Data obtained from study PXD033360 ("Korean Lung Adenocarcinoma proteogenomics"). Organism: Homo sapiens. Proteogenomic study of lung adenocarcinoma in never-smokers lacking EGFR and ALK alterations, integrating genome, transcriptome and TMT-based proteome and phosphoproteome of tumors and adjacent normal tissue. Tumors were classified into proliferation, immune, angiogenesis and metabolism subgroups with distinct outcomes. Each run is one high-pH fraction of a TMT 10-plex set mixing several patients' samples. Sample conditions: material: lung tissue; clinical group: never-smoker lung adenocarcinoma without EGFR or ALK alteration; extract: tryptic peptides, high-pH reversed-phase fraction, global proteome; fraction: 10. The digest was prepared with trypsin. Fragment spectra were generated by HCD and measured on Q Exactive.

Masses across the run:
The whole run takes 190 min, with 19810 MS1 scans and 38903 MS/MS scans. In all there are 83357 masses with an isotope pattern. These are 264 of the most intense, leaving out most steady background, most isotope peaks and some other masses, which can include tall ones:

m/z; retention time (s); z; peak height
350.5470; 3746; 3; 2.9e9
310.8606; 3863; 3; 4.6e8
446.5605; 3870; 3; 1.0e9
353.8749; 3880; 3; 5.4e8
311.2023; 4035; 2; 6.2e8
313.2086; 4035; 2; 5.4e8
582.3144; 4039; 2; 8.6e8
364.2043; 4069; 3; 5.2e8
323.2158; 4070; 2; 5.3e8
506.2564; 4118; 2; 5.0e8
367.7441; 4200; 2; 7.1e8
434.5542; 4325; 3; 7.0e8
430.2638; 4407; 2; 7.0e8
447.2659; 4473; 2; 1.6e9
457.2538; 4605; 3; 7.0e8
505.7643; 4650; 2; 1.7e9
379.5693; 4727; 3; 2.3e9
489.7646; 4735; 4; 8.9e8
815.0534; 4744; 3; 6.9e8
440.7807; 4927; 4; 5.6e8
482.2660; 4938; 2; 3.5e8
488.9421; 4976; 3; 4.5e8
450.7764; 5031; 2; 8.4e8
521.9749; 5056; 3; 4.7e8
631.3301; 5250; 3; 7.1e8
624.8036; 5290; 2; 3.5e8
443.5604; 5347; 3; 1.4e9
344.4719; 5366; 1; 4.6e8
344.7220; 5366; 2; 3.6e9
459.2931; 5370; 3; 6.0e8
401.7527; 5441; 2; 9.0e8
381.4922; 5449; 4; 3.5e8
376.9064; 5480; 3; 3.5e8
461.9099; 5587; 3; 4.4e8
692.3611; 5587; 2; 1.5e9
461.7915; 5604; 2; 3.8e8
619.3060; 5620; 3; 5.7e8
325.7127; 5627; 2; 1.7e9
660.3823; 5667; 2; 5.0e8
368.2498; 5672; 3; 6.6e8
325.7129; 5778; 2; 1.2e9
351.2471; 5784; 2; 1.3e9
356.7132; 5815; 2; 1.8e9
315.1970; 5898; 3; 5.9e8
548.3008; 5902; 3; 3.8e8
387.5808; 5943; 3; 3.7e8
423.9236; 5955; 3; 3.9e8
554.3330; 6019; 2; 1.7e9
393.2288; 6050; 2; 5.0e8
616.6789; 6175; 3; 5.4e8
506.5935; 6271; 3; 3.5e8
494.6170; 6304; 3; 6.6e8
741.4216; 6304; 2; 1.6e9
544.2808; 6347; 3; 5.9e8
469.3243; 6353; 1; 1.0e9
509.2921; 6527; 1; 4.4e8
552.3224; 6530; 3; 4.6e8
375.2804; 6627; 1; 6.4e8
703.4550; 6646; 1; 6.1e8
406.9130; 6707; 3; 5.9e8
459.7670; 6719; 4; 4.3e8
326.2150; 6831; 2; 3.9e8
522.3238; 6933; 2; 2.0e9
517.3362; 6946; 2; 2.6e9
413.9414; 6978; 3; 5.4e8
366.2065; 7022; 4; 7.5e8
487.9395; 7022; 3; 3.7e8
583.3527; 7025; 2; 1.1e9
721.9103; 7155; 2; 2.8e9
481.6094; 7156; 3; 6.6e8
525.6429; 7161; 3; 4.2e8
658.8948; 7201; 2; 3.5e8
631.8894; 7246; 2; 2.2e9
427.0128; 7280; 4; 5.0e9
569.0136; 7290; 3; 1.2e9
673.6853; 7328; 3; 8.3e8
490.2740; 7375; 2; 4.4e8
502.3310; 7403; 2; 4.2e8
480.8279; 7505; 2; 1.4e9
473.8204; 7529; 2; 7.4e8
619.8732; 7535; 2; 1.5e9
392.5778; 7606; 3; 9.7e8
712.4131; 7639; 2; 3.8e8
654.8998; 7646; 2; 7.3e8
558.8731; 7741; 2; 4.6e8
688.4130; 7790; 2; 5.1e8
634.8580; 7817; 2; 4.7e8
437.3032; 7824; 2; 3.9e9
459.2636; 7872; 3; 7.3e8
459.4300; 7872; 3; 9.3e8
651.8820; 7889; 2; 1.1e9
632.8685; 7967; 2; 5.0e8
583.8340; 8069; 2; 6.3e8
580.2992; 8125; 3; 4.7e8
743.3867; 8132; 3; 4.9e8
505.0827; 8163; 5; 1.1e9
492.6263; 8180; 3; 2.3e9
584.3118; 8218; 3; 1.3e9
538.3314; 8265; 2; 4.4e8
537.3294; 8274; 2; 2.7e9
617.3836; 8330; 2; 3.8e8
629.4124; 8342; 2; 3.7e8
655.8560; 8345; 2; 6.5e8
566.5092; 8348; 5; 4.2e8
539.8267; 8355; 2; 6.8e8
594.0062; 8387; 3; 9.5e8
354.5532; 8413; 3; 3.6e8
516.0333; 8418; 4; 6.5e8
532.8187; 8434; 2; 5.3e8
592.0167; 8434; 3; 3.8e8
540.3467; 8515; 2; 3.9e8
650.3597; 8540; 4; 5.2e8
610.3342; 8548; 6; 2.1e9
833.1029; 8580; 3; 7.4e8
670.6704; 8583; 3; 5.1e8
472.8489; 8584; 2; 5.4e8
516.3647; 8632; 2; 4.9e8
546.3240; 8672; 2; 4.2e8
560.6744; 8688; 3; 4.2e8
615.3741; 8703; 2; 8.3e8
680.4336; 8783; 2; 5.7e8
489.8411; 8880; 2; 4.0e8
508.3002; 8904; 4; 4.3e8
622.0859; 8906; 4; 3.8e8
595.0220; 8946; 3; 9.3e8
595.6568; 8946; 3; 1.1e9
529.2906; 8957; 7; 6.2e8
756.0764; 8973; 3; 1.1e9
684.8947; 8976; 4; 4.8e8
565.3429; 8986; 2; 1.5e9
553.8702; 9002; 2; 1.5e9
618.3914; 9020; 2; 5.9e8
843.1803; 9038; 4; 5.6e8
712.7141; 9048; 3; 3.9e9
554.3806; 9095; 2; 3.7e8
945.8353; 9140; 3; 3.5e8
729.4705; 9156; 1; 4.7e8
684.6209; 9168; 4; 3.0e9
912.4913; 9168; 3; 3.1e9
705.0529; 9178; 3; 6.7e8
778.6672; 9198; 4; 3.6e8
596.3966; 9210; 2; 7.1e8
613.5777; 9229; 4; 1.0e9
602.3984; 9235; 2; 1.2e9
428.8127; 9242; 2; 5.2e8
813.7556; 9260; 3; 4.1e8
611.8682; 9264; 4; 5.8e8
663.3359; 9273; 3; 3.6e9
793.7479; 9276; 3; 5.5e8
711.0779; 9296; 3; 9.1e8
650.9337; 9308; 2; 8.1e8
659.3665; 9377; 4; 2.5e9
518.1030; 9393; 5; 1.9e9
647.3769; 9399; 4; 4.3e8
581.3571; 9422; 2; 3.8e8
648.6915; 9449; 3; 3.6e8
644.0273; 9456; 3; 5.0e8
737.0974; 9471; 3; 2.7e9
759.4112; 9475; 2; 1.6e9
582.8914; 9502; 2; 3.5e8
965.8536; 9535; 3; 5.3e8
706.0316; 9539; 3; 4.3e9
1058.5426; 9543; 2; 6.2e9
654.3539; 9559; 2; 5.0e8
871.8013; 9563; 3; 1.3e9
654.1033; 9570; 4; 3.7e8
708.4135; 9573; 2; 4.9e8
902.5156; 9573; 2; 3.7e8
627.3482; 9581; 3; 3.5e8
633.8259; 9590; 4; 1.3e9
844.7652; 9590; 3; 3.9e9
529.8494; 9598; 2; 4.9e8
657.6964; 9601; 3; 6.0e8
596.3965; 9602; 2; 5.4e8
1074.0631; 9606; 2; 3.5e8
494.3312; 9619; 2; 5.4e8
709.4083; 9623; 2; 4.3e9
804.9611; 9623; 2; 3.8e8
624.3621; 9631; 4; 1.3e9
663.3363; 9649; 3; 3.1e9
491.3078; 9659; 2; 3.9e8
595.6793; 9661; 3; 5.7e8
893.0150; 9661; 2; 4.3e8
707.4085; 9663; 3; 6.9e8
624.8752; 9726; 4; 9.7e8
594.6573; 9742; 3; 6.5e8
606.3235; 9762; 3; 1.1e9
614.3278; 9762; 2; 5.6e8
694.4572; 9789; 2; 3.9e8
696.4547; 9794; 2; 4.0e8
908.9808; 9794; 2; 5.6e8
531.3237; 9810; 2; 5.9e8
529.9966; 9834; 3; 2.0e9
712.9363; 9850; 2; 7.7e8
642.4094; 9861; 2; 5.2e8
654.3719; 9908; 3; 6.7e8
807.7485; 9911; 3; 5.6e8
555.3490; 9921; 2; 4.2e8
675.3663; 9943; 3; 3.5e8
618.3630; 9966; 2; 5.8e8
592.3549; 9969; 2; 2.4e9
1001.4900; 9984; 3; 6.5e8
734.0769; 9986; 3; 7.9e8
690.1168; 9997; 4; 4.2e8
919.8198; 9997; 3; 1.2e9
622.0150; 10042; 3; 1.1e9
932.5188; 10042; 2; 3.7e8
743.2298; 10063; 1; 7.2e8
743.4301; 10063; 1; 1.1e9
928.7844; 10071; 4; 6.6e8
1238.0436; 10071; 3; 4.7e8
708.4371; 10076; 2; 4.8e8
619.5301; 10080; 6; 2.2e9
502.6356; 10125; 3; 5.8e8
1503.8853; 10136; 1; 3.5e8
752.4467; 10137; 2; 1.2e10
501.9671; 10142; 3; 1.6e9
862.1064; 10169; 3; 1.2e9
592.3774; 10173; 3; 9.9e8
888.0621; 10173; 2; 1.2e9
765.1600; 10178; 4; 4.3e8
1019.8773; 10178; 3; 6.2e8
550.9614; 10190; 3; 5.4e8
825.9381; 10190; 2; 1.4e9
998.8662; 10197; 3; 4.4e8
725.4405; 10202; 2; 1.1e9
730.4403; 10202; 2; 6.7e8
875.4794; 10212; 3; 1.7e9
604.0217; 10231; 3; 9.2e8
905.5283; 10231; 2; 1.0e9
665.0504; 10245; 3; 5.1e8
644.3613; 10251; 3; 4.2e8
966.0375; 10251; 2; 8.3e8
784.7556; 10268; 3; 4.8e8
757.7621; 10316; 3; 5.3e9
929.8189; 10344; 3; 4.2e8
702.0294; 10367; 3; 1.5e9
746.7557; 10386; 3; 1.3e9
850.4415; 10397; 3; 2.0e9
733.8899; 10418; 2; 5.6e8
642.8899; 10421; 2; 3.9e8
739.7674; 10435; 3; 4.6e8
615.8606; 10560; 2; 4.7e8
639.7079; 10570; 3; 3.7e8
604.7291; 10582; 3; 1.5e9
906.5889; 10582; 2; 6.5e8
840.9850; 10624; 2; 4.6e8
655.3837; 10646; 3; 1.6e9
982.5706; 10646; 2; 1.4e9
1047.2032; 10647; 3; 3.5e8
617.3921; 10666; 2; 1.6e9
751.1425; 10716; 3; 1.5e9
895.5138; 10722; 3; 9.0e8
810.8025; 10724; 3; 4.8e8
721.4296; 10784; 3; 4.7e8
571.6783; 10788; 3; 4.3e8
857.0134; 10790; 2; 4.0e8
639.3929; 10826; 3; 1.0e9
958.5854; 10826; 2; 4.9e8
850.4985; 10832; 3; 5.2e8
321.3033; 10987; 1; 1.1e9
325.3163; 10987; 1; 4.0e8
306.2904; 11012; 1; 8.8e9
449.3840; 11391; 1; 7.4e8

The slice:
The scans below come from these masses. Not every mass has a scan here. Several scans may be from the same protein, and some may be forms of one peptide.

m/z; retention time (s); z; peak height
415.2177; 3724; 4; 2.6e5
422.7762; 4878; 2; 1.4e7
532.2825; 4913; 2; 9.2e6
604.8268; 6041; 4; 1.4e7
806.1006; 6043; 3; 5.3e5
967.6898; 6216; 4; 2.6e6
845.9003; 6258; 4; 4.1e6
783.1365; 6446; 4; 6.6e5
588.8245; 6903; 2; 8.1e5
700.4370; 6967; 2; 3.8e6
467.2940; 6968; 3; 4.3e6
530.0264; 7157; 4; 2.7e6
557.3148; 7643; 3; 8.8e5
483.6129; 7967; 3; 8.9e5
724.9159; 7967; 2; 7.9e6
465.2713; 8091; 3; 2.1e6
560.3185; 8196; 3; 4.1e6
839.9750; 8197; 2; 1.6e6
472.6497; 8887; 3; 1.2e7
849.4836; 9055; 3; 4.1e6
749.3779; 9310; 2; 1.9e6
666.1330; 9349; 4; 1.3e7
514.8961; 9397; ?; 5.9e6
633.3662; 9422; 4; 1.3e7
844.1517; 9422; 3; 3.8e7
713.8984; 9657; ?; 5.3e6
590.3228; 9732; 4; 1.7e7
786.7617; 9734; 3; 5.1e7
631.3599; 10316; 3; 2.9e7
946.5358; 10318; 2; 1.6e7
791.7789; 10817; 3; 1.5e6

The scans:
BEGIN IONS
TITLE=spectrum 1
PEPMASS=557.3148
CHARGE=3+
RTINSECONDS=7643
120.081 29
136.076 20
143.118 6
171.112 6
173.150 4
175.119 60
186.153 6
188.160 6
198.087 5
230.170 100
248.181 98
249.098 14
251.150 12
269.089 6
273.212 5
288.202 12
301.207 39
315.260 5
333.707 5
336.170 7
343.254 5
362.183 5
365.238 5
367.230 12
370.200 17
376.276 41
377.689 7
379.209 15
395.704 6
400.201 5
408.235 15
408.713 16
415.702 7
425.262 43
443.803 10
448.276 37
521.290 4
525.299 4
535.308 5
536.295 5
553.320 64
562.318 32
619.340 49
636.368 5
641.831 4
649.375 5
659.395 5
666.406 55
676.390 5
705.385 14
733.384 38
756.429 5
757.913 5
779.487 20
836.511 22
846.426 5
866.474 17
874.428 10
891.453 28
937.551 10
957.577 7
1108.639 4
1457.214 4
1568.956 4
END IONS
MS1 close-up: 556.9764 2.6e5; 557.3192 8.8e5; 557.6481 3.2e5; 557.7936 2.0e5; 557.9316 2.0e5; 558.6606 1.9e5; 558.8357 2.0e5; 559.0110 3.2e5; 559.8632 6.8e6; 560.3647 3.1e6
Fragment ions: 175.119 (y1); 288.202 (y2); 425.262 (y3); 553.320 (y4); 666.406 (y5); 333.707 (y5++); 779.487 (y6); 836.511 (y7); 937.551 (y8); 301.207 (b1); 448.276 (b2); 562.318 (b3); 619.340 (b4); 733.384 (b5); 891.453 (b7); 408.235 (y3-NH3); 535.308 (y4-H2O); 536.295 (y4-NH3); 649.375 (y5-NH3); 874.428 (b7-NH3); 273.212 (a1); 705.385 (a5); 143.118 (internal GL-CO); 171.112 (internal GL); 251.150 (internal HL); 379.209 (internal IQH); 120.081 (imm(F)); 230.170 (cleaved tag)
Call: (+229.16)-AFNGNTGLIQHLR
Confidence in the match: firm, 99%
Runners-up: none close
Source protein: Zinc finger protein with KRAB and SCAN domains 8 (ZKSCAN8, Q15776)

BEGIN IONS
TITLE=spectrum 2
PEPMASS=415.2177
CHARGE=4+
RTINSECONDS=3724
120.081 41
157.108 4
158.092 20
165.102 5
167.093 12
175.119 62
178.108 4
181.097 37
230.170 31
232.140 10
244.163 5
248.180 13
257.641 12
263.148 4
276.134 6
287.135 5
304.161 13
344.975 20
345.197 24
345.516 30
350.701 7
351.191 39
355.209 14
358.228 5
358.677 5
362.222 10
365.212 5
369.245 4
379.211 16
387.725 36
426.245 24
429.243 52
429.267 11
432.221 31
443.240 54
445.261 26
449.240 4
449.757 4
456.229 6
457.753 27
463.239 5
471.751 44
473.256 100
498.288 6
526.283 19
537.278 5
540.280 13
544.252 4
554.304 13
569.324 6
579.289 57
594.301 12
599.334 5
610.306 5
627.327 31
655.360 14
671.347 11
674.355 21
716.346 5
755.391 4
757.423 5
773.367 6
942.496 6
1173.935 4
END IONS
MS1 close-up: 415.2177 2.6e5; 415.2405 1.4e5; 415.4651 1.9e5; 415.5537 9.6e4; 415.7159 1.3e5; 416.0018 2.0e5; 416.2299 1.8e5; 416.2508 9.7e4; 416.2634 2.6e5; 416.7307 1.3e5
Fragment ions: 175.119 (y1); 304.161 (y2); 432.221 (y3); 579.289 (y4); 716.346 (y5); 358.677 (y5++); 773.367 (y6); 350.701 (b4++); 379.211 (b5++); 443.240 (b6++); 942.496 (b7); 471.751 (b7++); 540.280 (b8++); 157.108 (y1-H2O); 158.092 (y1-NH3); 287.135 (y2-NH3); 498.288 (b2-NH3); 569.324 (b3-NH3); 463.239 (b7-NH3++); 120.081 (imm(F)); 230.170 (cleaved tag)
Call: (+229.16)-REANGQGHFQER
Confidence in the match: good, 90%
Runners-up: none close
Source protein: DENN domain-containing protein 2D (DENND2D, Q9H6A0)

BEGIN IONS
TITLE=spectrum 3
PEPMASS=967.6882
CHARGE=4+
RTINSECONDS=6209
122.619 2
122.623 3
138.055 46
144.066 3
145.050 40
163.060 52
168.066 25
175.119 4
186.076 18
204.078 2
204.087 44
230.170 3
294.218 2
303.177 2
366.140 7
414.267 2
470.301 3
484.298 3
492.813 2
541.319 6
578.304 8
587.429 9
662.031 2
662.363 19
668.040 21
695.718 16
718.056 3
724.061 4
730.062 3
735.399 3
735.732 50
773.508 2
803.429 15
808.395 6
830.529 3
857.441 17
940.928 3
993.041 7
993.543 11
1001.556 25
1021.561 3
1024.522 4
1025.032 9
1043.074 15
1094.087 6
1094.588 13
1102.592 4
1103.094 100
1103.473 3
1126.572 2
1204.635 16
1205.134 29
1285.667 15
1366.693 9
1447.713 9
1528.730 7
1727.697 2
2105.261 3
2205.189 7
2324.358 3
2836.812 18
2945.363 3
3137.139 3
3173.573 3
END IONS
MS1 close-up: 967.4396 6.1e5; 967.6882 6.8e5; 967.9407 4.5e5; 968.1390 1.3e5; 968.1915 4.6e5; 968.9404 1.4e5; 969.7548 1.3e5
Fragment ions: 175.119 (y1); 303.177 (y2); 578.304 (y4); 808.395 (y6); 587.429 (b1); 294.218 (b1++); 773.508 (b2); 830.529 (b3); 484.298 (b4++); 541.319 (b5++); 138.055 (HexNAc fragment); 144.066 (HexNAc fragment); 168.066 (HexNAc-2H2O); 186.076 (HexNAc-H2O); 204.087 (HexNAc); 366.140 (HexHexNAc); 668.040 (Y0+++); 735.732 (Y1+++); 803.429 (Y2+++); 857.441 (Y3+++); 1001.556 (Y0++); 1103.094 (Y1++); 1204.635 (Y2++); 1285.667 (Y3++); 1366.693 (Y4++); 1447.713 (Y5++); 2205.189 (Y1); 230.170 (cleaved tag); 1205.134 (Y2++ isotope)
Call: (+229.16)-K(+229.16)WGHN(+1864.63)ITEFQQR picked at isotope +1
Confidence in the match: good, 90%
Runners-up: none close
Source protein: ERO1-like protein alpha (ERO1A, Q96HE7)

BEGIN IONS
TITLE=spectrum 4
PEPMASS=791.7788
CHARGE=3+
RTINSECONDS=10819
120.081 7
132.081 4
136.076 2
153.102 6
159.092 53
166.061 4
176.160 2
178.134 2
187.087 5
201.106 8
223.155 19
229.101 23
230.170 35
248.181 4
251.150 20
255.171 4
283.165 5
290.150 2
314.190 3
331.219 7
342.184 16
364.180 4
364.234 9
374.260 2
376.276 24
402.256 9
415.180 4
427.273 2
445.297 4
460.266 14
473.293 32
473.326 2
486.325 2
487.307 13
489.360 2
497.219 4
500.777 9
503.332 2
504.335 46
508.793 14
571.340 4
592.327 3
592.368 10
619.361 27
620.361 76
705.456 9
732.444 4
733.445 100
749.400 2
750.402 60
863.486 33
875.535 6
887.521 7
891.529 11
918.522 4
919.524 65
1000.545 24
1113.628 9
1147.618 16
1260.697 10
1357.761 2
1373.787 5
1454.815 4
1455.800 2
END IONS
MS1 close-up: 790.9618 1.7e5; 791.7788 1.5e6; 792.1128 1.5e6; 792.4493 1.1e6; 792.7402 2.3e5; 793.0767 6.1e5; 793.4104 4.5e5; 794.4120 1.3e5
Fragment ions: 376.276 (y1); 504.335 (y2); 619.361 (y3); 750.402 (y4); 863.486 (y5); 1000.545 (y6); 500.777 (y6++); 1113.628 (y7); 1357.761 (y9); 1454.815 (y10); 331.219 (b1); 402.256 (b2); 473.293 (b3); 620.361 (b4); 733.445 (b5); 919.524 (b6); 1147.618 (b8); 1260.697 (b9); 1373.787 (b10); 486.325 (y2-H2O); 487.307 (y2-NH3); 374.260 (a2); 445.297 (a3); 592.368 (a4); 891.529 (a6); 201.106 (internal PM-CO); 223.155 (internal IH-CO); 229.101 (internal PM); 251.150 (internal IH); 290.150 (internal AAF); 342.184 (internal PML); 364.234 (internal LIH); 415.180 (internal WPM); 497.219 (internal HIMD); 592.327 (internal PMLIH); 120.081 (imm(F)); 159.092 (imm(W)); 230.170 (cleaved tag)
Call: (+229.16)-TAAFIWPMLIHIMDQK(+229.16)
Confidence in the match: firm, 99%
Runners-up: none close
Source protein: ATP-dependent RNA helicase DDX42 (DDX42, Q86XP3)

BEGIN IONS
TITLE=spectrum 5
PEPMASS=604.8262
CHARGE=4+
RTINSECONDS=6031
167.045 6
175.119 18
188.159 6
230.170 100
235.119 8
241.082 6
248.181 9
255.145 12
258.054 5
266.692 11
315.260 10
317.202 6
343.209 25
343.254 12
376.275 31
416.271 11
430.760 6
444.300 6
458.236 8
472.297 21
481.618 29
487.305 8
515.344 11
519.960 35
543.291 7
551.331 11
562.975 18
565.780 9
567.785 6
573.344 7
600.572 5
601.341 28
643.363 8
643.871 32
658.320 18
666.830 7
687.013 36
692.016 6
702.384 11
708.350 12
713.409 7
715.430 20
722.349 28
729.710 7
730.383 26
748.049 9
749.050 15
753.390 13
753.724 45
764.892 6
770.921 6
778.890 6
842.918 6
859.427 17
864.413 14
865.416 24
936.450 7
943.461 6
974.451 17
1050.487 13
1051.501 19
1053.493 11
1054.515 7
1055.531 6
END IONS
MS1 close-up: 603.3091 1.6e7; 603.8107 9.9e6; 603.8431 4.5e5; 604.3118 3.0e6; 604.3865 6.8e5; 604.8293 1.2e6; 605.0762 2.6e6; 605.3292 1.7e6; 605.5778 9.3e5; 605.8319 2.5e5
Fragment ions: 376.275 (y1); 266.692 (y2++); 430.760 (y5++); 487.305 (y6++); 551.331 (y7++); 643.871 (y9++); 481.618 (y10+++); 519.960 (y11+++); 562.975 (y12+++); 692.016 (y15+++); 343.254 (b1); 472.297 (b2); 601.341 (b3); 730.383 (b4); 859.427 (b5); 974.451 (b6); 565.780 (b7++); 658.320 (b9++); 722.349 (b10++); 778.890 (b11++); 842.918 (b12++); 515.344 (y2-NH3); 715.430 (y4-NH3); 713.409 (y10-NH3++); 770.921 (y11-NH3++); 315.260 (a1); 444.300 (a2); 573.344 (a3); 702.384 (a4); 600.572 (p-NH3++++); 230.170 (cleaved tag)
Call: (+229.16)-LEEEEDRGQQLQAERK(+229.16)
Confidence in the match: firm, 99%
Runners-up: none close
Source protein: Myosin-11 (MYH11, P35749)

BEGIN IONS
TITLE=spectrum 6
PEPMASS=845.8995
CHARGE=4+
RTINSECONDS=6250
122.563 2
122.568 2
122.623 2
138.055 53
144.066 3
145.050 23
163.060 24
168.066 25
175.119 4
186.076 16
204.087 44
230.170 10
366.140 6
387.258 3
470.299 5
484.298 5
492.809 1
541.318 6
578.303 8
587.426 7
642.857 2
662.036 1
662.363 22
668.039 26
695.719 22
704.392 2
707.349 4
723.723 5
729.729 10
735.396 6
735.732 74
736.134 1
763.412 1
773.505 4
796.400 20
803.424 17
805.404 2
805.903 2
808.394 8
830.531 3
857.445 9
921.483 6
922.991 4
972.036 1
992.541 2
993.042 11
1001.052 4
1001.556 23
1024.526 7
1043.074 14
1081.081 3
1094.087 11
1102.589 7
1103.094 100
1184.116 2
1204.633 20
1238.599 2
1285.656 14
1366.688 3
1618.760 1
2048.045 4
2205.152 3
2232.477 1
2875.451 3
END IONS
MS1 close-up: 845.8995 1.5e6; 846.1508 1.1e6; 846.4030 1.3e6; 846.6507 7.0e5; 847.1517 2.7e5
Fragment ions: 175.119 (y1); 578.303 (y4); 707.349 (y5); 808.394 (y6); 921.483 (y7); 587.426 (b1); 773.505 (b2); 387.258 (b2++); 830.531 (b3); 484.298 (b4++); 541.318 (b5++); 704.392 (b8-NH3++); 138.055 (HexNAc fragment); 144.066 (HexNAc fragment); 168.066 (HexNAc-2H2O); 186.076 (HexNAc-H2O); 204.087 (HexNAc); 366.140 (HexHexNAc); 668.039 (Y0+++); 735.732 (Y1+++); 803.424 (Y2+++); 857.445 (Y3+++); 1001.556 (Y0++); 1103.094 (Y1++); 1204.633 (Y2++); 1285.656 (Y3++); 1366.688 (Y4++); 230.170 (cleaved tag)
Call: (+229.16)-K(+229.16)WGHN(+1378.48)ITEFQQR
Confidence in the match: good, 90%
Runners-up: none close
Source protein: ERO1-like protein alpha (ERO1A, Q96HE7)

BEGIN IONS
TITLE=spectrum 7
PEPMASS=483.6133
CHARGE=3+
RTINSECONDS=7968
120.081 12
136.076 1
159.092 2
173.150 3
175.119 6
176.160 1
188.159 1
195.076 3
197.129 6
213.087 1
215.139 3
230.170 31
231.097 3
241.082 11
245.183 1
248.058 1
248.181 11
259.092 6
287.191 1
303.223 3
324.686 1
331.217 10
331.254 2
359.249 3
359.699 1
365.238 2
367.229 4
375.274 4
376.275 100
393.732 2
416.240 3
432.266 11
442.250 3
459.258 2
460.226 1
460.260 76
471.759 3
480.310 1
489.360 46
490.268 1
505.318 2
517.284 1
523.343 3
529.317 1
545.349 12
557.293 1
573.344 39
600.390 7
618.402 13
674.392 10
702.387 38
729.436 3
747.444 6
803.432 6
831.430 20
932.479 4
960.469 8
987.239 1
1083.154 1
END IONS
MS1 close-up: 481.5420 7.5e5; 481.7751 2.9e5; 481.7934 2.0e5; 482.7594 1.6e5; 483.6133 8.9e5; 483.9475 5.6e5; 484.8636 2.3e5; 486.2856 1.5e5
Fragment ions: 376.275 (y1); 489.360 (y2); 245.183 (y2++); 618.402 (y3); 747.444 (y4); 331.217 (b1); 460.260 (b2); 573.344 (b3); 702.387 (b4); 831.430 (b5); 960.469 (b6); 359.249 (y1-NH3); 600.390 (y3-H2O); 729.436 (y4-H2O); 442.250 (b2-H2O); 303.223 (a1); 432.266 (a2); 545.349 (a3); 674.392 (a4); 803.432 (a5); 932.479 (a6); 231.097 (internal EE-CO); 241.082 (internal EE-H2O); 259.092 (internal EE); 230.170 (cleaved tag)
Call: (+229.16)-TEIEEELK(+229.16)
Confidence in the match: firm, 99%
Runners-up: none close
Source protein: Bcl-2-like protein 13 (BCL2L13, Q9BXK5)

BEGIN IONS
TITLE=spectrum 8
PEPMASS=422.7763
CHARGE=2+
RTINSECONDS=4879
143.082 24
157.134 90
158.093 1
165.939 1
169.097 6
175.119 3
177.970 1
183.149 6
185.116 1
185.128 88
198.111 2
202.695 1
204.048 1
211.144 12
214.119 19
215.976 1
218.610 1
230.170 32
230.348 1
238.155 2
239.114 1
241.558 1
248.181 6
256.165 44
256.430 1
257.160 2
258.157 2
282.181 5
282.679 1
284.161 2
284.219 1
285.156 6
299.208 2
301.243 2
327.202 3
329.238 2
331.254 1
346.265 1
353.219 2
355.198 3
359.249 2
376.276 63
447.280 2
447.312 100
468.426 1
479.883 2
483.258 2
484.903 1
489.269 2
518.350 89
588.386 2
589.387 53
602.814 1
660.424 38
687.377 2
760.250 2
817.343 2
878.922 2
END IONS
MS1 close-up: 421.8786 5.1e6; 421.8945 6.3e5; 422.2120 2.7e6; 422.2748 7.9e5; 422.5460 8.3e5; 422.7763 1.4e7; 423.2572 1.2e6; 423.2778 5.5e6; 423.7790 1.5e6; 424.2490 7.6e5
Fragment ions: 376.276 (y1); 447.312 (y2); 518.350 (y3); 589.387 (y4); 660.424 (y5); 185.128 (b2); 256.165 (b3); 327.202 (b4); 359.249 (y1-NH3); 238.155 (b3-H2O); 157.134 (a2); 299.208 (a4); 143.082 (internal AA); 214.119 (internal AAA); 285.156 (internal AAAA); 230.170 (cleaved tag)
Call: ALAAAAK(+229.16)
Confidence in the match: good, 95%
Runners-up: none close
Source protein: Myosin-11 (MYH11, P35749) (or a close relative)

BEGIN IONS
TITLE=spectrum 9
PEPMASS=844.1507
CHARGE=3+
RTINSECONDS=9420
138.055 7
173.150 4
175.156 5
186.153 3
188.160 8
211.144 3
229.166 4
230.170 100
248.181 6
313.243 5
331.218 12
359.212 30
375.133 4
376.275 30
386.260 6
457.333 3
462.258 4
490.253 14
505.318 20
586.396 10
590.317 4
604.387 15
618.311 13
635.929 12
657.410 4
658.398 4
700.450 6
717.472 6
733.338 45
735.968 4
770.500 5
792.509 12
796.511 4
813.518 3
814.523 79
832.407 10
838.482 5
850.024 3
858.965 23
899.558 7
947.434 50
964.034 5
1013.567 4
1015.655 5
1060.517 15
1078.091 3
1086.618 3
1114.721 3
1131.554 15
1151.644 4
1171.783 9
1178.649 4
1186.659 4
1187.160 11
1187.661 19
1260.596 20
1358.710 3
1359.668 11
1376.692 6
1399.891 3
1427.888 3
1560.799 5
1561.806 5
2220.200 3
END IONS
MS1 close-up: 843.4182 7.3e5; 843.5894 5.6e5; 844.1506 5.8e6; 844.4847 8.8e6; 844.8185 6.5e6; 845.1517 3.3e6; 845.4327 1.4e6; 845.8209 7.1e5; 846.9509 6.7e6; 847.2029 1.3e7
Fragment ions: 376.275 (y1); 505.318 (y2); 604.387 (y3); 717.472 (y4); 814.523 (y5); 1171.783 (y6); 586.396 (y6++); 635.929 (y7++); 1399.891 (y8); 700.450 (y8++); 735.968 (y9++); 792.509 (y10++); 850.024 (y11++); 899.558 (y12++); 1086.618 (y15++); 359.212 (b1); 490.253 (b2); 618.311 (b3); 733.338 (b4); 832.407 (b5); 947.434 (b6); 1060.517 (b7); 1131.554 (b8); 1260.596 (b9); 1359.668 (b10); 858.965 (b11++); 964.034 (b13++); 1013.567 (b14++); 1078.091 (b15++); 796.511 (y5-H2O); 331.218 (a1); 462.258 (a2); 590.317 (a3); 838.482 (p-NH3+++); 211.144 (internal PL); 375.133 (internal MQD); 457.333 (internal VK(+229.16)); 657.410 (internal AEVK(+229.16)); 230.170 (cleaved tag)
Call: (+229.16)-EMQDVDLAEVK(+229.16)PLVEK(+229.16)
Confidence in the match: firm, 99%
Runners-up: none close
Source protein: Protein NDRG1 (NDRG1, Q92597)

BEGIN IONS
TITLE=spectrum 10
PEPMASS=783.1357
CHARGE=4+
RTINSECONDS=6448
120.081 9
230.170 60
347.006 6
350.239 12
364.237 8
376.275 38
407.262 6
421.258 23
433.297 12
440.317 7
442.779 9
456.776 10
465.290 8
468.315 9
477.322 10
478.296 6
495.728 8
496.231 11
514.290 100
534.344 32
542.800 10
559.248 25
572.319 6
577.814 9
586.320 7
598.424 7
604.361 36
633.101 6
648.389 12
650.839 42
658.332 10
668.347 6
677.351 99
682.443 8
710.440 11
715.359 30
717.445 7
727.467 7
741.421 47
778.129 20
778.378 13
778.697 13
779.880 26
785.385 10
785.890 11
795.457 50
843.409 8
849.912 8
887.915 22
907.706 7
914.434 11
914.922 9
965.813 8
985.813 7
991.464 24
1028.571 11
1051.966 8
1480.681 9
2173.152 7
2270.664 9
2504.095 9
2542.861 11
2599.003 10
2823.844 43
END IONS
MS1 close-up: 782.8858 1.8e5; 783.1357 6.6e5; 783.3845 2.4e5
Fragment ions: 376.275 (y1); 477.322 (y2); 534.344 (y3); 648.389 (y4); 795.457 (y5); 677.351 (y10++); 785.385 (y12++); 849.912 (y13++); 914.434 (y14++); 598.424 (b3); 727.467 (b4); 364.237 (b4++); 421.258 (b5++); 456.776 (b6++); 514.290 (b7++); 542.800 (b8++); 586.320 (b9++); 650.839 (b10++); 715.359 (b11++); 779.880 (b12++); 887.915 (b14++); 668.347 (y10-H2O++); 468.315 (b2-NH3); 710.440 (b4-NH3); 778.129 (p-H2O++++); 778.378 (p-NH3++++); 120.081 (imm(F)); 230.170 (cleaved tag); 785.890 (y12++ isotope)
Call: (+229.16)-RVIENADGSEEETDTRDADFNGTK(+229.16) picked at isotope +2
Confidence in the match: firm, 99%
Runners-up: none close
Source protein: Myosin-11 (MYH11, P35749)

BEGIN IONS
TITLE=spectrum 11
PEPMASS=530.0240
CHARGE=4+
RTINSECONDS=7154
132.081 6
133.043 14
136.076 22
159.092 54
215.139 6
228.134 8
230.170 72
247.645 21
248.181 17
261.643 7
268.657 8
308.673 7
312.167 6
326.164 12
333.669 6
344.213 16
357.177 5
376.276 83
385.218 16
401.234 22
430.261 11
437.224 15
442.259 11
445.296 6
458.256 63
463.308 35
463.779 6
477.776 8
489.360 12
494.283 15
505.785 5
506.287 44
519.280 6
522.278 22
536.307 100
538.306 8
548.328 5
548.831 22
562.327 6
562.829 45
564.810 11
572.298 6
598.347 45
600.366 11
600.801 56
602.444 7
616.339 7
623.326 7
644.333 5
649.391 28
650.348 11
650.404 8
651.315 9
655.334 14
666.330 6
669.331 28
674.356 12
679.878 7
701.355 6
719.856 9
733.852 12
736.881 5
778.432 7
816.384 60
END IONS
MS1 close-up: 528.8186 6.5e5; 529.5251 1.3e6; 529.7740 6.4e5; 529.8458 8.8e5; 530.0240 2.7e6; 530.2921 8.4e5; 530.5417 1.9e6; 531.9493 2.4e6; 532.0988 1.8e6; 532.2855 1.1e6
Fragment ions: 376.276 (y1); 536.307 (y2); 268.657 (y2++); 649.391 (y3); 778.432 (y4); 344.213 (b1); 401.234 (b2); 458.256 (b3); 644.333 (b4); 701.355 (b5); 816.384 (b6); 600.801 (b9++); 669.331 (b10++); 733.852 (b11++); 519.280 (y2-NH3); 430.261 (a3); 616.339 (a4); 385.218 (internal DIR); 522.278 (internal IRDH); 133.043 (imm(C(cam))); 159.092 (imm(W)); 230.170 (cleaved tag)
Call: (+229.16)-NGGWGDIRDHELC(+57.02)K(+229.16) picked at isotope +2
Confidence in the match: good, 90%
Runners-up: none close
Source protein: Alpha-1,6-mannosyl-glycoprotein 2-beta-N-acetylglucosaminyltransferase (MGAT2, Q10469)

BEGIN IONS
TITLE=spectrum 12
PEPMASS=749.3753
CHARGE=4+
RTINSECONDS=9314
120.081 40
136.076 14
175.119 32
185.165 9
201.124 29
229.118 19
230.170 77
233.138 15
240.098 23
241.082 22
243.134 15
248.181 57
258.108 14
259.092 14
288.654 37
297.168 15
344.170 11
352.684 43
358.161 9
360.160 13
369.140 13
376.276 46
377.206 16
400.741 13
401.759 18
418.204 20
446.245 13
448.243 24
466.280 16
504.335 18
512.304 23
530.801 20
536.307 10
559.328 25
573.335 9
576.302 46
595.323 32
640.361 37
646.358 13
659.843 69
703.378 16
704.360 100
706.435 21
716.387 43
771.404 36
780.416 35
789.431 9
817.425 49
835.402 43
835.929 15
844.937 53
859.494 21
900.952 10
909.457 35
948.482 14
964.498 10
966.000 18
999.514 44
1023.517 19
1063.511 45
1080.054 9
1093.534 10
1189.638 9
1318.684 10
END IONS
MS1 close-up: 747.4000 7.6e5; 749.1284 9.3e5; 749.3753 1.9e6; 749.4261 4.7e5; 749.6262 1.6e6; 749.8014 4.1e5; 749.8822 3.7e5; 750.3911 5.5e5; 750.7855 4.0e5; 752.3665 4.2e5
Fragment ions: 376.276 (y1); 504.335 (y2); 401.759 (y5++); 466.280 (y6++); 530.801 (y7++); 1189.638 (y8); 595.323 (y8++); 1318.684 (y9); 659.843 (y9++); 716.387 (y10++); 780.416 (y11++); 844.937 (y12++); 909.457 (y13++); 966.000 (y14++); 1023.517 (y15++); 1080.054 (y16++); 377.206 (b1); 448.243 (b2); 576.302 (b3); 704.360 (b4); 835.402 (b5); 948.482 (b6); 1063.511 (b7); 771.404 (y11-H2O++); 835.929 (y12-H2O++); 900.952 (y13-NH3++); 512.304 (b3-CH4SO); 640.361 (b4-CH4SO); 999.514 (b7-CH4SO); 201.124 (internal LD-CO); 229.118 (internal LD); 240.098 (internal EQ-H2O); 241.082 (internal EE-H2O); 243.134 (internal LE); 258.108 (internal EQ); 259.092 (internal EE); 358.161 (internal DLE); 360.160 (internal MLD); 230.170 (cleaved tag)
Call: (+229.16)-M(+15.99)AQQMLDLEEQLEEEEAARQK(+229.16) picked at isotope +1
Confidence in the match: good, 90%
Runners-up: none close
Source protein: Myosin-11 (MYH11, P35749)

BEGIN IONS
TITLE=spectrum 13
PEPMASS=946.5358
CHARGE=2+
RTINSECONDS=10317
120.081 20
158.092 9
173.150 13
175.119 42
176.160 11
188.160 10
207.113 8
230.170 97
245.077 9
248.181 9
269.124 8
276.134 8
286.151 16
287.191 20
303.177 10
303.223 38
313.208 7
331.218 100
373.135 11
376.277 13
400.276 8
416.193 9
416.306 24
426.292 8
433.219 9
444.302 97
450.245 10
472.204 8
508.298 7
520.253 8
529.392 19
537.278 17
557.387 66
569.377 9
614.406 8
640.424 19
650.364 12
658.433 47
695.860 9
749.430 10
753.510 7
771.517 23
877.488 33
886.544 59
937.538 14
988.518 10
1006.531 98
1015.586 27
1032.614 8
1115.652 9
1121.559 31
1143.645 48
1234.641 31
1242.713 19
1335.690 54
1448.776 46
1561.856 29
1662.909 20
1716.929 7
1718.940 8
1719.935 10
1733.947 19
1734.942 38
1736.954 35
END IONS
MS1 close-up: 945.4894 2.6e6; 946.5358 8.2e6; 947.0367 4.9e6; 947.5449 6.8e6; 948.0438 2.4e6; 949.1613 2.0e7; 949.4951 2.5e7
Fragment ions: 175.119 (y1); 303.177 (y2); 450.245 (y3); 537.278 (y4); 650.364 (y5); 749.430 (y6); 877.488 (y7); 1006.531 (y8); 1121.559 (y9); 1234.641 (y10); 1335.690 (y11); 1448.776 (y12); 1561.856 (y13); 331.218 (b1); 444.302 (b2); 557.387 (b3); 658.433 (b4); 771.517 (b5); 886.544 (b6); 1015.586 (b7); 1143.645 (b8); 1242.713 (b9); 158.092 (y1-NH3); 286.151 (y2-NH3); 433.219 (y3-NH3); 520.253 (y4-NH3); 988.518 (y8-H2O); 426.292 (b2-H2O); 640.424 (b4-H2O); 753.510 (b5-H2O); 303.223 (a1); 416.306 (a2); 529.392 (a3); 1115.652 (a8); 937.538 (p-H2O++); 245.077 (internal DE); 276.134 (internal FQ); 373.135 (internal DEQ); 472.204 (internal DEQV); 120.081 (imm(F)); 230.170 (cleaved tag)
Call: (+229.16)-TLLTLDEQVLSFQR
Confidence in the match: firm, 99%
Runners-up: none close
Source protein: Signal-induced proliferation-associated protein 1 (SIPA1, Q96FS4)

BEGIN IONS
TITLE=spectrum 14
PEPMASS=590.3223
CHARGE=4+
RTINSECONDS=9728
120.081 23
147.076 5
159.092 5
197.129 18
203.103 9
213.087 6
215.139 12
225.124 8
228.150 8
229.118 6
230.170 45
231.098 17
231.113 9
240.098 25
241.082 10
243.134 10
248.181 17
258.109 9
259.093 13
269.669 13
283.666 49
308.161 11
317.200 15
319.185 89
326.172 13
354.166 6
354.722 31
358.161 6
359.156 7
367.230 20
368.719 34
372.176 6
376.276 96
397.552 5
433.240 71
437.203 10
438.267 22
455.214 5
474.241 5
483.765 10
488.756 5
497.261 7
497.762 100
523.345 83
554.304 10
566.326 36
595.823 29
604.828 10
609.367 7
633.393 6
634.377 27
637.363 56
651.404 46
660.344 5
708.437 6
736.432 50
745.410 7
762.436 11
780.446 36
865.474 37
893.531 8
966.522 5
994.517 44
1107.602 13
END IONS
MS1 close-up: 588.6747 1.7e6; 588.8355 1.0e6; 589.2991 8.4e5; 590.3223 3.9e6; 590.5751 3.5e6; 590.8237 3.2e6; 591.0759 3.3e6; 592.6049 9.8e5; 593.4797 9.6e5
Fragment ions: 376.276 (y1); 523.345 (y2); 651.404 (y3); 780.446 (y4); 893.531 (y5); 367.230 (b1); 438.267 (b2); 566.326 (b3); 283.666 (b3++); 637.363 (b4); 319.185 (b4++); 736.432 (b5); 368.719 (b5++); 865.474 (b6); 433.240 (b6++); 994.517 (b7); 497.762 (b7++); 1107.602 (b8); 554.304 (b8++); 604.828 (b9++); 633.393 (y3-H2O); 634.377 (y3-NH3); 762.436 (y4-H2O); 488.756 (b7-H2O++); 595.823 (b9-H2O++); 660.344 (b10-H2O++); 609.367 (a4); 708.437 (a5); 966.522 (a7); 197.129 (internal LT-H2O); 203.103 (internal TE-CO); 213.087 (internal TE-H2O); 215.139 (internal LT); 225.124 (internal EL-H2O); 229.118 (internal VE); 231.098 (internal TE); 240.098 (internal EQ-H2O); 241.082 (internal EE-H2O); 243.134 (internal EL); 258.109 (internal EQ); 259.093 (internal EE); 354.166 (internal EEL-H2O); 358.161 (internal VEE); 359.156 (internal TEQ); 372.176 (internal EEL); 120.081 (imm(F)); 230.170 (cleaved tag)
Call: (+229.16)-HAQAVEELTEQLEQFK(+229.16)
Confidence in the match: firm, 99%
Runners-up: none close
Source protein: Myosin-11 (MYH11, P35749)

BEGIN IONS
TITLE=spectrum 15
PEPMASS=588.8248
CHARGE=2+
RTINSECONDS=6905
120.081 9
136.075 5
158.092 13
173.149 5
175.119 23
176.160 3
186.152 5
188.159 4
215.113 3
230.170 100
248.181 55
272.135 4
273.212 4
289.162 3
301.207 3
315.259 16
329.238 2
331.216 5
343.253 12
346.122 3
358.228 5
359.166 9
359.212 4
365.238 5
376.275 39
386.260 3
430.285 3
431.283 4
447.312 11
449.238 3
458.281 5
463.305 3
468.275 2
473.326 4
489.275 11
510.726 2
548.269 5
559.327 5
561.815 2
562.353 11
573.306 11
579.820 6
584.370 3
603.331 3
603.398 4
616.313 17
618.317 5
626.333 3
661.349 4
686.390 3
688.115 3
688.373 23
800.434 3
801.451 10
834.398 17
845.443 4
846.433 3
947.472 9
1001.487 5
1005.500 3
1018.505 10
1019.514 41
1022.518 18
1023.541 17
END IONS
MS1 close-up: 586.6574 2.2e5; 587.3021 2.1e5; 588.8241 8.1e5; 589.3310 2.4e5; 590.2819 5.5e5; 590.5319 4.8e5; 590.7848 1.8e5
Fragment ions: 175.119 (y1); 289.162 (y3); 489.275 (y5); 618.317 (y6); 834.398 (y8); 343.253 (b1); 430.285 (b2); 559.327 (b3); 688.373 (b4); 801.451 (b5); 158.092 (y1-NH3); 215.113 (y2-NH3); 272.135 (y3-NH3); 359.166 (y4-NH3); 315.259 (a1); 579.820 (p-H2O++); 346.122 (internal SEE); 230.170 (cleaved tag)
Call: (+229.16)-LSEELSGGR
Confidence in the match: firm, 99%
Runners-up: none close
Source protein: Actin-related protein 3 (ACTR3, P61158) (or a close relative)

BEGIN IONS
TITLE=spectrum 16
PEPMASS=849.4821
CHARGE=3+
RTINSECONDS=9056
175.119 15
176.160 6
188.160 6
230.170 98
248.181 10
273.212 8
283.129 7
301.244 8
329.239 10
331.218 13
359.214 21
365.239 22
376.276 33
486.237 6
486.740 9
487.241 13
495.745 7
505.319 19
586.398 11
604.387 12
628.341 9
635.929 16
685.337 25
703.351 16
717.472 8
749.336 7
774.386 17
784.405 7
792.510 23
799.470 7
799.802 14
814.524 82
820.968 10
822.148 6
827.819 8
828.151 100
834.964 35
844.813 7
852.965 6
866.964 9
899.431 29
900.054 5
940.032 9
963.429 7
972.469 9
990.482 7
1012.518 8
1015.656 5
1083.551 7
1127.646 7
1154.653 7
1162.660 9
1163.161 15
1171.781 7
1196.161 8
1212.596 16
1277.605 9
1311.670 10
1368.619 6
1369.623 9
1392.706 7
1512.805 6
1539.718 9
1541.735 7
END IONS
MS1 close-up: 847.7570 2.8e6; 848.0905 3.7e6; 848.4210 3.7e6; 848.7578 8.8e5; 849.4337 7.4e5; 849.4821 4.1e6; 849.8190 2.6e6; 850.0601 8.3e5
Relative to scan 9, the neutral mass is about 15.99 Da heavier. Recurring here: that scan's y2, y3, y4, y5, y6, y6++, y7++ and y10++. Shifted by that mass, divided by the ion's charge: that scan's b4 to 749.336, b6 to 963.429, b11++ to 866.964.
Fragment ions: 376.276 (y1); 505.319 (y2); 604.387 (y3); 717.472 (y4); 814.524 (y5); 1171.781 (y6); 586.398 (y6++); 635.929 (y7++); 792.510 (y10++); 359.214 (b1); 749.336 (b4); 963.429 (b6); 866.964 (b11++); 685.337 (b4-CH4SO); 784.405 (b5-CH4SO); 899.431 (b6-CH4SO); 1012.518 (b7-CH4SO); 1083.551 (b8-CH4SO); 1212.596 (b9-CH4SO); 1311.670 (b10-CH4SO); 331.218 (a1); 828.151 (p-CH4SO+++); 230.170 (cleaved tag)
Call: (+229.16)-EM(+15.99)QDVDLAEVK(+229.16)PLVEK(+229.16)
Confidence in the match: firm, 99%
Runners-up: none close
Source protein: Protein NDRG1 (NDRG1, Q92597)

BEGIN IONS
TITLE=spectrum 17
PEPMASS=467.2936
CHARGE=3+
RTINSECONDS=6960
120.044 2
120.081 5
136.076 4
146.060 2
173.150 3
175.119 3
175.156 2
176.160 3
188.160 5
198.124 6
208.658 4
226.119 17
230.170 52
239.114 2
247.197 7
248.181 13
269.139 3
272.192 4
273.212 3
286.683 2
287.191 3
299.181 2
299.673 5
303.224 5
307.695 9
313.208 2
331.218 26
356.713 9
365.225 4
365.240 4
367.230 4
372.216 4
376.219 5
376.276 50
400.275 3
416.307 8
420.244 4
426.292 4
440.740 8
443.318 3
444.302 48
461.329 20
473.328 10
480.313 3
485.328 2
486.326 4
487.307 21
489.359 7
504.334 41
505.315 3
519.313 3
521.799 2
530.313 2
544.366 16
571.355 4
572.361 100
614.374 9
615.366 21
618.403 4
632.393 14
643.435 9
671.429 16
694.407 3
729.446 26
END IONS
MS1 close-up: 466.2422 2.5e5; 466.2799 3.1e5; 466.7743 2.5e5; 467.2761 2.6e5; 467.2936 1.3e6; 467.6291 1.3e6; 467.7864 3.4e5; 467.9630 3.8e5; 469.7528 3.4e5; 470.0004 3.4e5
Fragment ions: 376.276 (y1); 504.334 (y2); 632.393 (y3); 729.446 (y4); 365.225 (y4++); 331.218 (b1); 444.302 (b2); 572.361 (b3); 671.429 (b4); 486.326 (y2-H2O); 487.307 (y2-NH3); 615.366 (y3-NH3); 356.713 (y4-NH3++); 426.292 (b2-H2O); 303.224 (a1); 416.307 (a2); 544.366 (a3); 643.435 (a4); 198.124 (internal PQ-CO); 226.119 (internal PQ); 230.170 (cleaved tag)
Call: (+229.16)-TIQVPQQK(+229.16)
Confidence in the match: firm, 99%
Runners-up: none close
Source protein: Polymerase delta-interacting protein 3 (POLDIP3, Q9BY77)

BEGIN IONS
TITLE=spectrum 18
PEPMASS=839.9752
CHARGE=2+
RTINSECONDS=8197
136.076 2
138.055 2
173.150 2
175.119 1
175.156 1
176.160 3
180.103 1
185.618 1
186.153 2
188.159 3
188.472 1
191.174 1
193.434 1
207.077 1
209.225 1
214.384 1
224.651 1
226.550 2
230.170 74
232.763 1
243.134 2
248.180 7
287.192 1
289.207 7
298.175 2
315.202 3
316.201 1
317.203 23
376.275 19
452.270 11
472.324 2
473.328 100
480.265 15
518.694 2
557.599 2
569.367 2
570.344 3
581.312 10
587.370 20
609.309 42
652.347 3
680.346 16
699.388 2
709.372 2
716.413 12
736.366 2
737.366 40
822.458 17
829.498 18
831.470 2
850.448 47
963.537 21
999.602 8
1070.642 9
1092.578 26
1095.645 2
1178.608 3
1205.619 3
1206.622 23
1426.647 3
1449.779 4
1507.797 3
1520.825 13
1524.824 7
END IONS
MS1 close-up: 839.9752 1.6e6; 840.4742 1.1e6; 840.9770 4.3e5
Fragment ions: 376.275 (y1); 473.328 (y2); 587.370 (y3); 716.413 (y4); 829.498 (y5); 999.602 (y7); 1070.642 (y8); 317.203 (b1); 480.265 (b2); 609.309 (b3); 680.346 (b4); 737.366 (b5); 850.448 (b6); 963.537 (b7); 1092.578 (b8); 1206.622 (b9); 570.344 (y3-NH3); 699.388 (y4-NH3); 289.207 (a1); 452.270 (a2); 581.312 (a3); 652.347 (a4); 709.372 (a5); 822.458 (a6); 243.134 (internal LE); 136.076 (imm(Y)); 230.170 (cleaved tag)
Call: (+229.16)-SYEAGILENPK(+229.16)
Confidence in the match: firm, 99%
Runners-up: none close
Source protein: Argininosuccinate synthase (ASS1, P00966)

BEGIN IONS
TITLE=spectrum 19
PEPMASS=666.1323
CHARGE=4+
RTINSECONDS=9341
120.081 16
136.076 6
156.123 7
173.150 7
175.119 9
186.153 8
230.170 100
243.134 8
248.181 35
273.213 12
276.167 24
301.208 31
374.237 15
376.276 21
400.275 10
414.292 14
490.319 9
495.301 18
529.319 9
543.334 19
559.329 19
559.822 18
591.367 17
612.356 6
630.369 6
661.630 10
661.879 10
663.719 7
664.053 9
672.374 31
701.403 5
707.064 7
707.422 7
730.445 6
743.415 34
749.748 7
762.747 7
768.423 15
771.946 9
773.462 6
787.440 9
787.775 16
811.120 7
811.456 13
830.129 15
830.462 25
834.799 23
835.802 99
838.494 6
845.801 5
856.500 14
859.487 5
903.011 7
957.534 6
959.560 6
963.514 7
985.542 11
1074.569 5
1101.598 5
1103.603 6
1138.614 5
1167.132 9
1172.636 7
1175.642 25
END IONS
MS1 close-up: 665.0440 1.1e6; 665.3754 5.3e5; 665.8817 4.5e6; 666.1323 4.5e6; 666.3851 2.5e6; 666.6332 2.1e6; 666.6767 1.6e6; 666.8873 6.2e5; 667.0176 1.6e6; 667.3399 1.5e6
Fragment ions: 376.276 (y1); 490.319 (y2); 591.367 (y3); 374.237 (y4++); 495.301 (y6++); 559.822 (y7++); 838.494 (y10++); 559.329 (y10+++); 903.011 (y11++); 959.560 (y12++); 663.719 (y13+++); 749.748 (y15+++); 787.440 (y16+++); 301.208 (b1); 414.292 (b2); 543.334 (b3); 672.374 (b4); 743.415 (b5); 856.500 (b6); 985.542 (b7); 707.422 (b9++); 771.946 (b10++); 957.534 (b13++); 730.445 (y4-NH3); 859.487 (y5-NH3); 273.213 (a1); 661.630 (p-NH3++++); 230.170 (cleaved tag); 661.879 (p-NH3++++ isotope); 664.053 (y13+++ isotope); 787.775 (y16+++ isotope)
Call: (+229.16)-ALEEALEAK(+229.16)EELERTNK(+229.16) picked at isotope +1
Confidence in the match: firm, 99%
Runners-up: none close
Source protein: Myosin-11 (MYH11, P35749)

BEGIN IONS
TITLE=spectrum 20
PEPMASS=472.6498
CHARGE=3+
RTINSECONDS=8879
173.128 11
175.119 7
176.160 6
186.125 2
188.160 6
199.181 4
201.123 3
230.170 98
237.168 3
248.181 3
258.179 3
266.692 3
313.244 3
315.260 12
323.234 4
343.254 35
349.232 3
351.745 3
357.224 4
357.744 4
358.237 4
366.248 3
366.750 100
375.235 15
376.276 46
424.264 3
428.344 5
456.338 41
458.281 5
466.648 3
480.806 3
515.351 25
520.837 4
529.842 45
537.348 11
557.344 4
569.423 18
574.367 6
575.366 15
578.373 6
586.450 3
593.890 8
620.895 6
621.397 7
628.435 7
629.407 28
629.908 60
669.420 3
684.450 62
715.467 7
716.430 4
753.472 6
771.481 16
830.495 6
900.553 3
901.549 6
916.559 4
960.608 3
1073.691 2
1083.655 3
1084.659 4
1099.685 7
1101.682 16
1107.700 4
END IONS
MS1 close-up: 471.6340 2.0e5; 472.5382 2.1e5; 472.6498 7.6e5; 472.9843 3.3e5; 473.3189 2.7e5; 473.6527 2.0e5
Fragment ions: 376.276 (y1); 266.692 (y2++); 323.234 (y3++); 366.750 (y4++); 424.264 (y5++); 960.608 (y6); 480.806 (y6++); 1073.691 (y7); 537.348 (y7++); 343.254 (b1); 456.338 (b2); 569.423 (b3); 684.450 (b4); 771.481 (b5); 520.837 (b7++); 515.351 (y2-NH3); 258.179 (y2-NH3++); 628.435 (y3-NH3); 715.467 (y4-NH3); 357.744 (y4-H2O++); 358.237 (y4-NH3++); 830.495 (y5-NH3); 753.472 (b5-H2O); 315.260 (a1); 428.344 (a2); 466.648 (p-H2O+++); 173.128 (internal SL-CO); 201.123 (internal SL); 357.224 (internal SLR); 230.170 (cleaved tag)
Call: (+229.16)-LLLDSLRK(+229.16)
Confidence in the match: firm, 99%
Runners-up: none close
Source protein: Alpha-1,6-mannosyl-glycoprotein 2-beta-N-acetylglucosaminyltransferase (MGAT2, Q10469)

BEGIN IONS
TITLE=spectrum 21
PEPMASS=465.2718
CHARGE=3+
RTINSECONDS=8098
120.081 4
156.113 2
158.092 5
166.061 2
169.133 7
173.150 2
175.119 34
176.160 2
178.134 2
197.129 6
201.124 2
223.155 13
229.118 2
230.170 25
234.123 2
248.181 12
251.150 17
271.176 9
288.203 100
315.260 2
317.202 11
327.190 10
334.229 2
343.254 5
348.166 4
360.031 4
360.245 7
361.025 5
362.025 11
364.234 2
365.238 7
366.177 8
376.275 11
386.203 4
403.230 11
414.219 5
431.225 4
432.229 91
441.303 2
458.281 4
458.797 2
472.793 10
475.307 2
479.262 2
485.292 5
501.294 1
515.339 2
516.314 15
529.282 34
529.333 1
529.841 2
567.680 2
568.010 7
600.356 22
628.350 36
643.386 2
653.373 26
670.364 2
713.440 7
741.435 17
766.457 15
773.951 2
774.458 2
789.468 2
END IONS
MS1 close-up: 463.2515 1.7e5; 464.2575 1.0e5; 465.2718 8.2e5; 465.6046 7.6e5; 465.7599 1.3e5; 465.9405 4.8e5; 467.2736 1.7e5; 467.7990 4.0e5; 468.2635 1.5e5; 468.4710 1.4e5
Fragment ions: 175.119 (y1); 288.203 (y2); 403.230 (y3); 516.314 (y4); 653.373 (y5); 327.190 (y5++); 766.457 (y6); 317.202 (b1); 432.229 (b2); 529.282 (b3); 628.350 (b4); 741.435 (b5); 158.092 (y1-NH3); 271.176 (y2-NH3); 386.203 (y3-NH3); 414.219 (b2-H2O); 600.356 (a4); 713.440 (a5); 169.133 (internal PV-CO); 197.129 (internal PV); 201.124 (internal ID-CO); 223.155 (internal LH-CO); 229.118 (internal ID); 251.150 (internal LH); 364.234 (internal LHI); 366.177 (internal HID); 479.262 (internal LHID); 230.170 (cleaved tag)
Call: (+229.16)-SDPVLHIDLR
Confidence in the match: firm, 99%
Runners-up: none close
Source protein: Phosphopantothenoylcysteine decarboxylase (PPCDC, Q96CD2)

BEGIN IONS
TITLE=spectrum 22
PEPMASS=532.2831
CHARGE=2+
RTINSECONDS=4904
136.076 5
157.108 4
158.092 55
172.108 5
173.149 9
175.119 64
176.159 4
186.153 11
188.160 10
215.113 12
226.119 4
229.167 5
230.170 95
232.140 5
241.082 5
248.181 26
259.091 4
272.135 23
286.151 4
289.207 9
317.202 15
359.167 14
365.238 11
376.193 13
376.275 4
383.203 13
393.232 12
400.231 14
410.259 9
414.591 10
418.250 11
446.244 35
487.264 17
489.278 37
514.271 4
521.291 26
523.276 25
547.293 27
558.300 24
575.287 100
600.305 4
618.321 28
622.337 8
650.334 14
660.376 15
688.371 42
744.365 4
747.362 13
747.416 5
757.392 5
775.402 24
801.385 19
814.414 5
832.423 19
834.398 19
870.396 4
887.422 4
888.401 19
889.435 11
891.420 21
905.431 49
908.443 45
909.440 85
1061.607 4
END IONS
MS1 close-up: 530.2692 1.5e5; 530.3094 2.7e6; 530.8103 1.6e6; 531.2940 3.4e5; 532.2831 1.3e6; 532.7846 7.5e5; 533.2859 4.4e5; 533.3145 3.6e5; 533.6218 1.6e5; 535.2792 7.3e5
Against scan 15, the neutral mass is about 113.08 Da lighter. Recurring here: that scan's y1, y5 and y6. Shifted by that mass: that scan's b2 to 317.202 (b1 here), b3 to 446.244 (b2 here), b4 to 575.287 (b3 here), b5 to 688.371 (b4 here).
Fragment ions: 175.119 (y1); 232.140 (y2); 376.193 (y4); 489.278 (y5); 618.321 (y6); 747.362 (y7); 317.202 (b1); 446.244 (b2); 575.287 (b3); 688.371 (b4); 775.402 (b5); 832.423 (b6); 157.108 (y1-H2O); 158.092 (y1-NH3); 215.113 (y2-NH3); 272.135 (y3-NH3); 359.167 (y4-NH3); 600.305 (y6-H2O); 757.392 (b5-H2O); 814.414 (b6-H2O); 289.207 (a1); 418.250 (a2); 547.293 (a3); 660.376 (a4); 523.276 (p-H2O++); 241.082 (internal EE-H2O); 259.091 (internal EE); 230.170 (cleaved tag)
Call: (+229.16)-SEELSGGR
Confidence in the match: firm, 99%
Runners-up: none close
Source protein: Actin-related protein 3 (ACTR3, P61158) (or a close relative)

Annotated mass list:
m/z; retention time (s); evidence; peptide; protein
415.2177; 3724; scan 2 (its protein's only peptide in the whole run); (+229.16)-REANGQGHFQER; DENND2D (rests on one peptide)
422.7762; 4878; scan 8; ALAAAAK(+229.16); MYH11 (or a close relative)
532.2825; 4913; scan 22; (+229.16)-SEELSGGR; ACTR3 (or a close relative)
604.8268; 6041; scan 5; (+229.16)-LEEEEDRGQQLQAERK(+229.16); MYH11
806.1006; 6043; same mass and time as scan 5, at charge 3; (+229.16)-LEEEEDRGQQLQAERK(+229.16); MYH11
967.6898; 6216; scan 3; (+229.16)-K(+229.16)WGHN(+1864.63)ITEFQQR picked at isotope +1; ERO1A
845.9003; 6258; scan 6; (+229.16)-K(+229.16)WGHN(+1378.48)ITEFQQR; ERO1A
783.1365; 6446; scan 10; (+229.16)-RVIENADGSEEETDTRDADFNGTK(+229.16) picked at isotope +2; MYH11
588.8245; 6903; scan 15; (+229.16)-LSEELSGGR; ACTR3 (or a close relative)
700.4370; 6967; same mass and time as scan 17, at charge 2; (+229.16)-TIQVPQQK(+229.16); POLDIP3
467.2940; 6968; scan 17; (+229.16)-TIQVPQQK(+229.16); POLDIP3
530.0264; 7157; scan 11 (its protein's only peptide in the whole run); (+229.16)-NGGWGDIRDHELC(+57.02)K(+229.16) picked at isotope +2; MGAT2 (rests on one peptide)
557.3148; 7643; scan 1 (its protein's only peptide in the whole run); (+229.16)-AFNGNTGLIQHLR; ZKSCAN8 (rests on one peptide)
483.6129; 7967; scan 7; (+229.16)-TEIEEELK(+229.16); BCL2L13
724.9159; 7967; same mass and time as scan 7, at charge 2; (+229.16)-TEIEEELK(+229.16); BCL2L13
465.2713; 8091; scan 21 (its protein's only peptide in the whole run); (+229.16)-SDPVLHIDLR; PPCDC (rests on one peptide)
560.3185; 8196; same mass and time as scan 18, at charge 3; (+229.16)-SYEAGILENPK(+229.16); ASS1
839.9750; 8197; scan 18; (+229.16)-SYEAGILENPK(+229.16); ASS1
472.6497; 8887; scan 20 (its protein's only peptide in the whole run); (+229.16)-LLLDSLRK(+229.16); MGAT2 (rests on one peptide)
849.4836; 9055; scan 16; (+229.16)-EM(+15.99)QDVDLAEVK(+229.16)PLVEK(+229.16); NDRG1
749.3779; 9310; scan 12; (+229.16)-M(+15.99)AQQMLDLEEQLEEEEAARQK(+229.16) picked at isotope +1; MYH11
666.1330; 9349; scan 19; (+229.16)-ALEEALEAK(+229.16)EELERTNK(+229.16) picked at isotope +1; MYH11
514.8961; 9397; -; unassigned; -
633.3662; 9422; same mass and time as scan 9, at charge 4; (+229.16)-EMQDVDLAEVK(+229.16)PLVEK(+229.16); NDRG1
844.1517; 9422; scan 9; (+229.16)-EMQDVDLAEVK(+229.16)PLVEK(+229.16); NDRG1
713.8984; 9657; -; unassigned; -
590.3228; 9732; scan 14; (+229.16)-HAQAVEELTEQLEQFK(+229.16); MYH11
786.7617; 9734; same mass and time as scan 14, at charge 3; (+229.16)-HAQAVEELTEQLEQFK(+229.16); MYH11
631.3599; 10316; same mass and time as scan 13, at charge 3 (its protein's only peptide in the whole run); (+229.16)-TLLTLDEQVLSFQR; SIPA1 (rests on one peptide)
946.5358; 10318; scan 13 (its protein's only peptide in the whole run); (+229.16)-TLLTLDEQVLSFQR; SIPA1 (rests on one peptide)
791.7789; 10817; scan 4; (+229.16)-TAAFIWPMLIHIMDQK(+229.16); DDX42

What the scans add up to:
- Scans 5, 8, 10, 12, 14 and 19: 6 peptides of Myosin-11 (MYH11, P35749). These scans cover residues 931-946, 948-968, 1201-1216, 1491-1507, 1613-1619 and 1946-1969 of its 1972 residues. 1 of the peptides could also come from a close relative.
- Scans 11 and 20: 2 peptides of Alpha-1,6-mannosyl-glycoprotein 2-beta-N-acetylglucosaminyltransferase (MGAT2, Q10469). These scans cover residues 133-140 and 428-441 of its 447 residues.
- Scans 15 and 22: 2 peptides of Actin-related protein 3 (ACTR3, P61158). These scans cover residues 349-357 of its 418 residues. Each could also come from a close relative.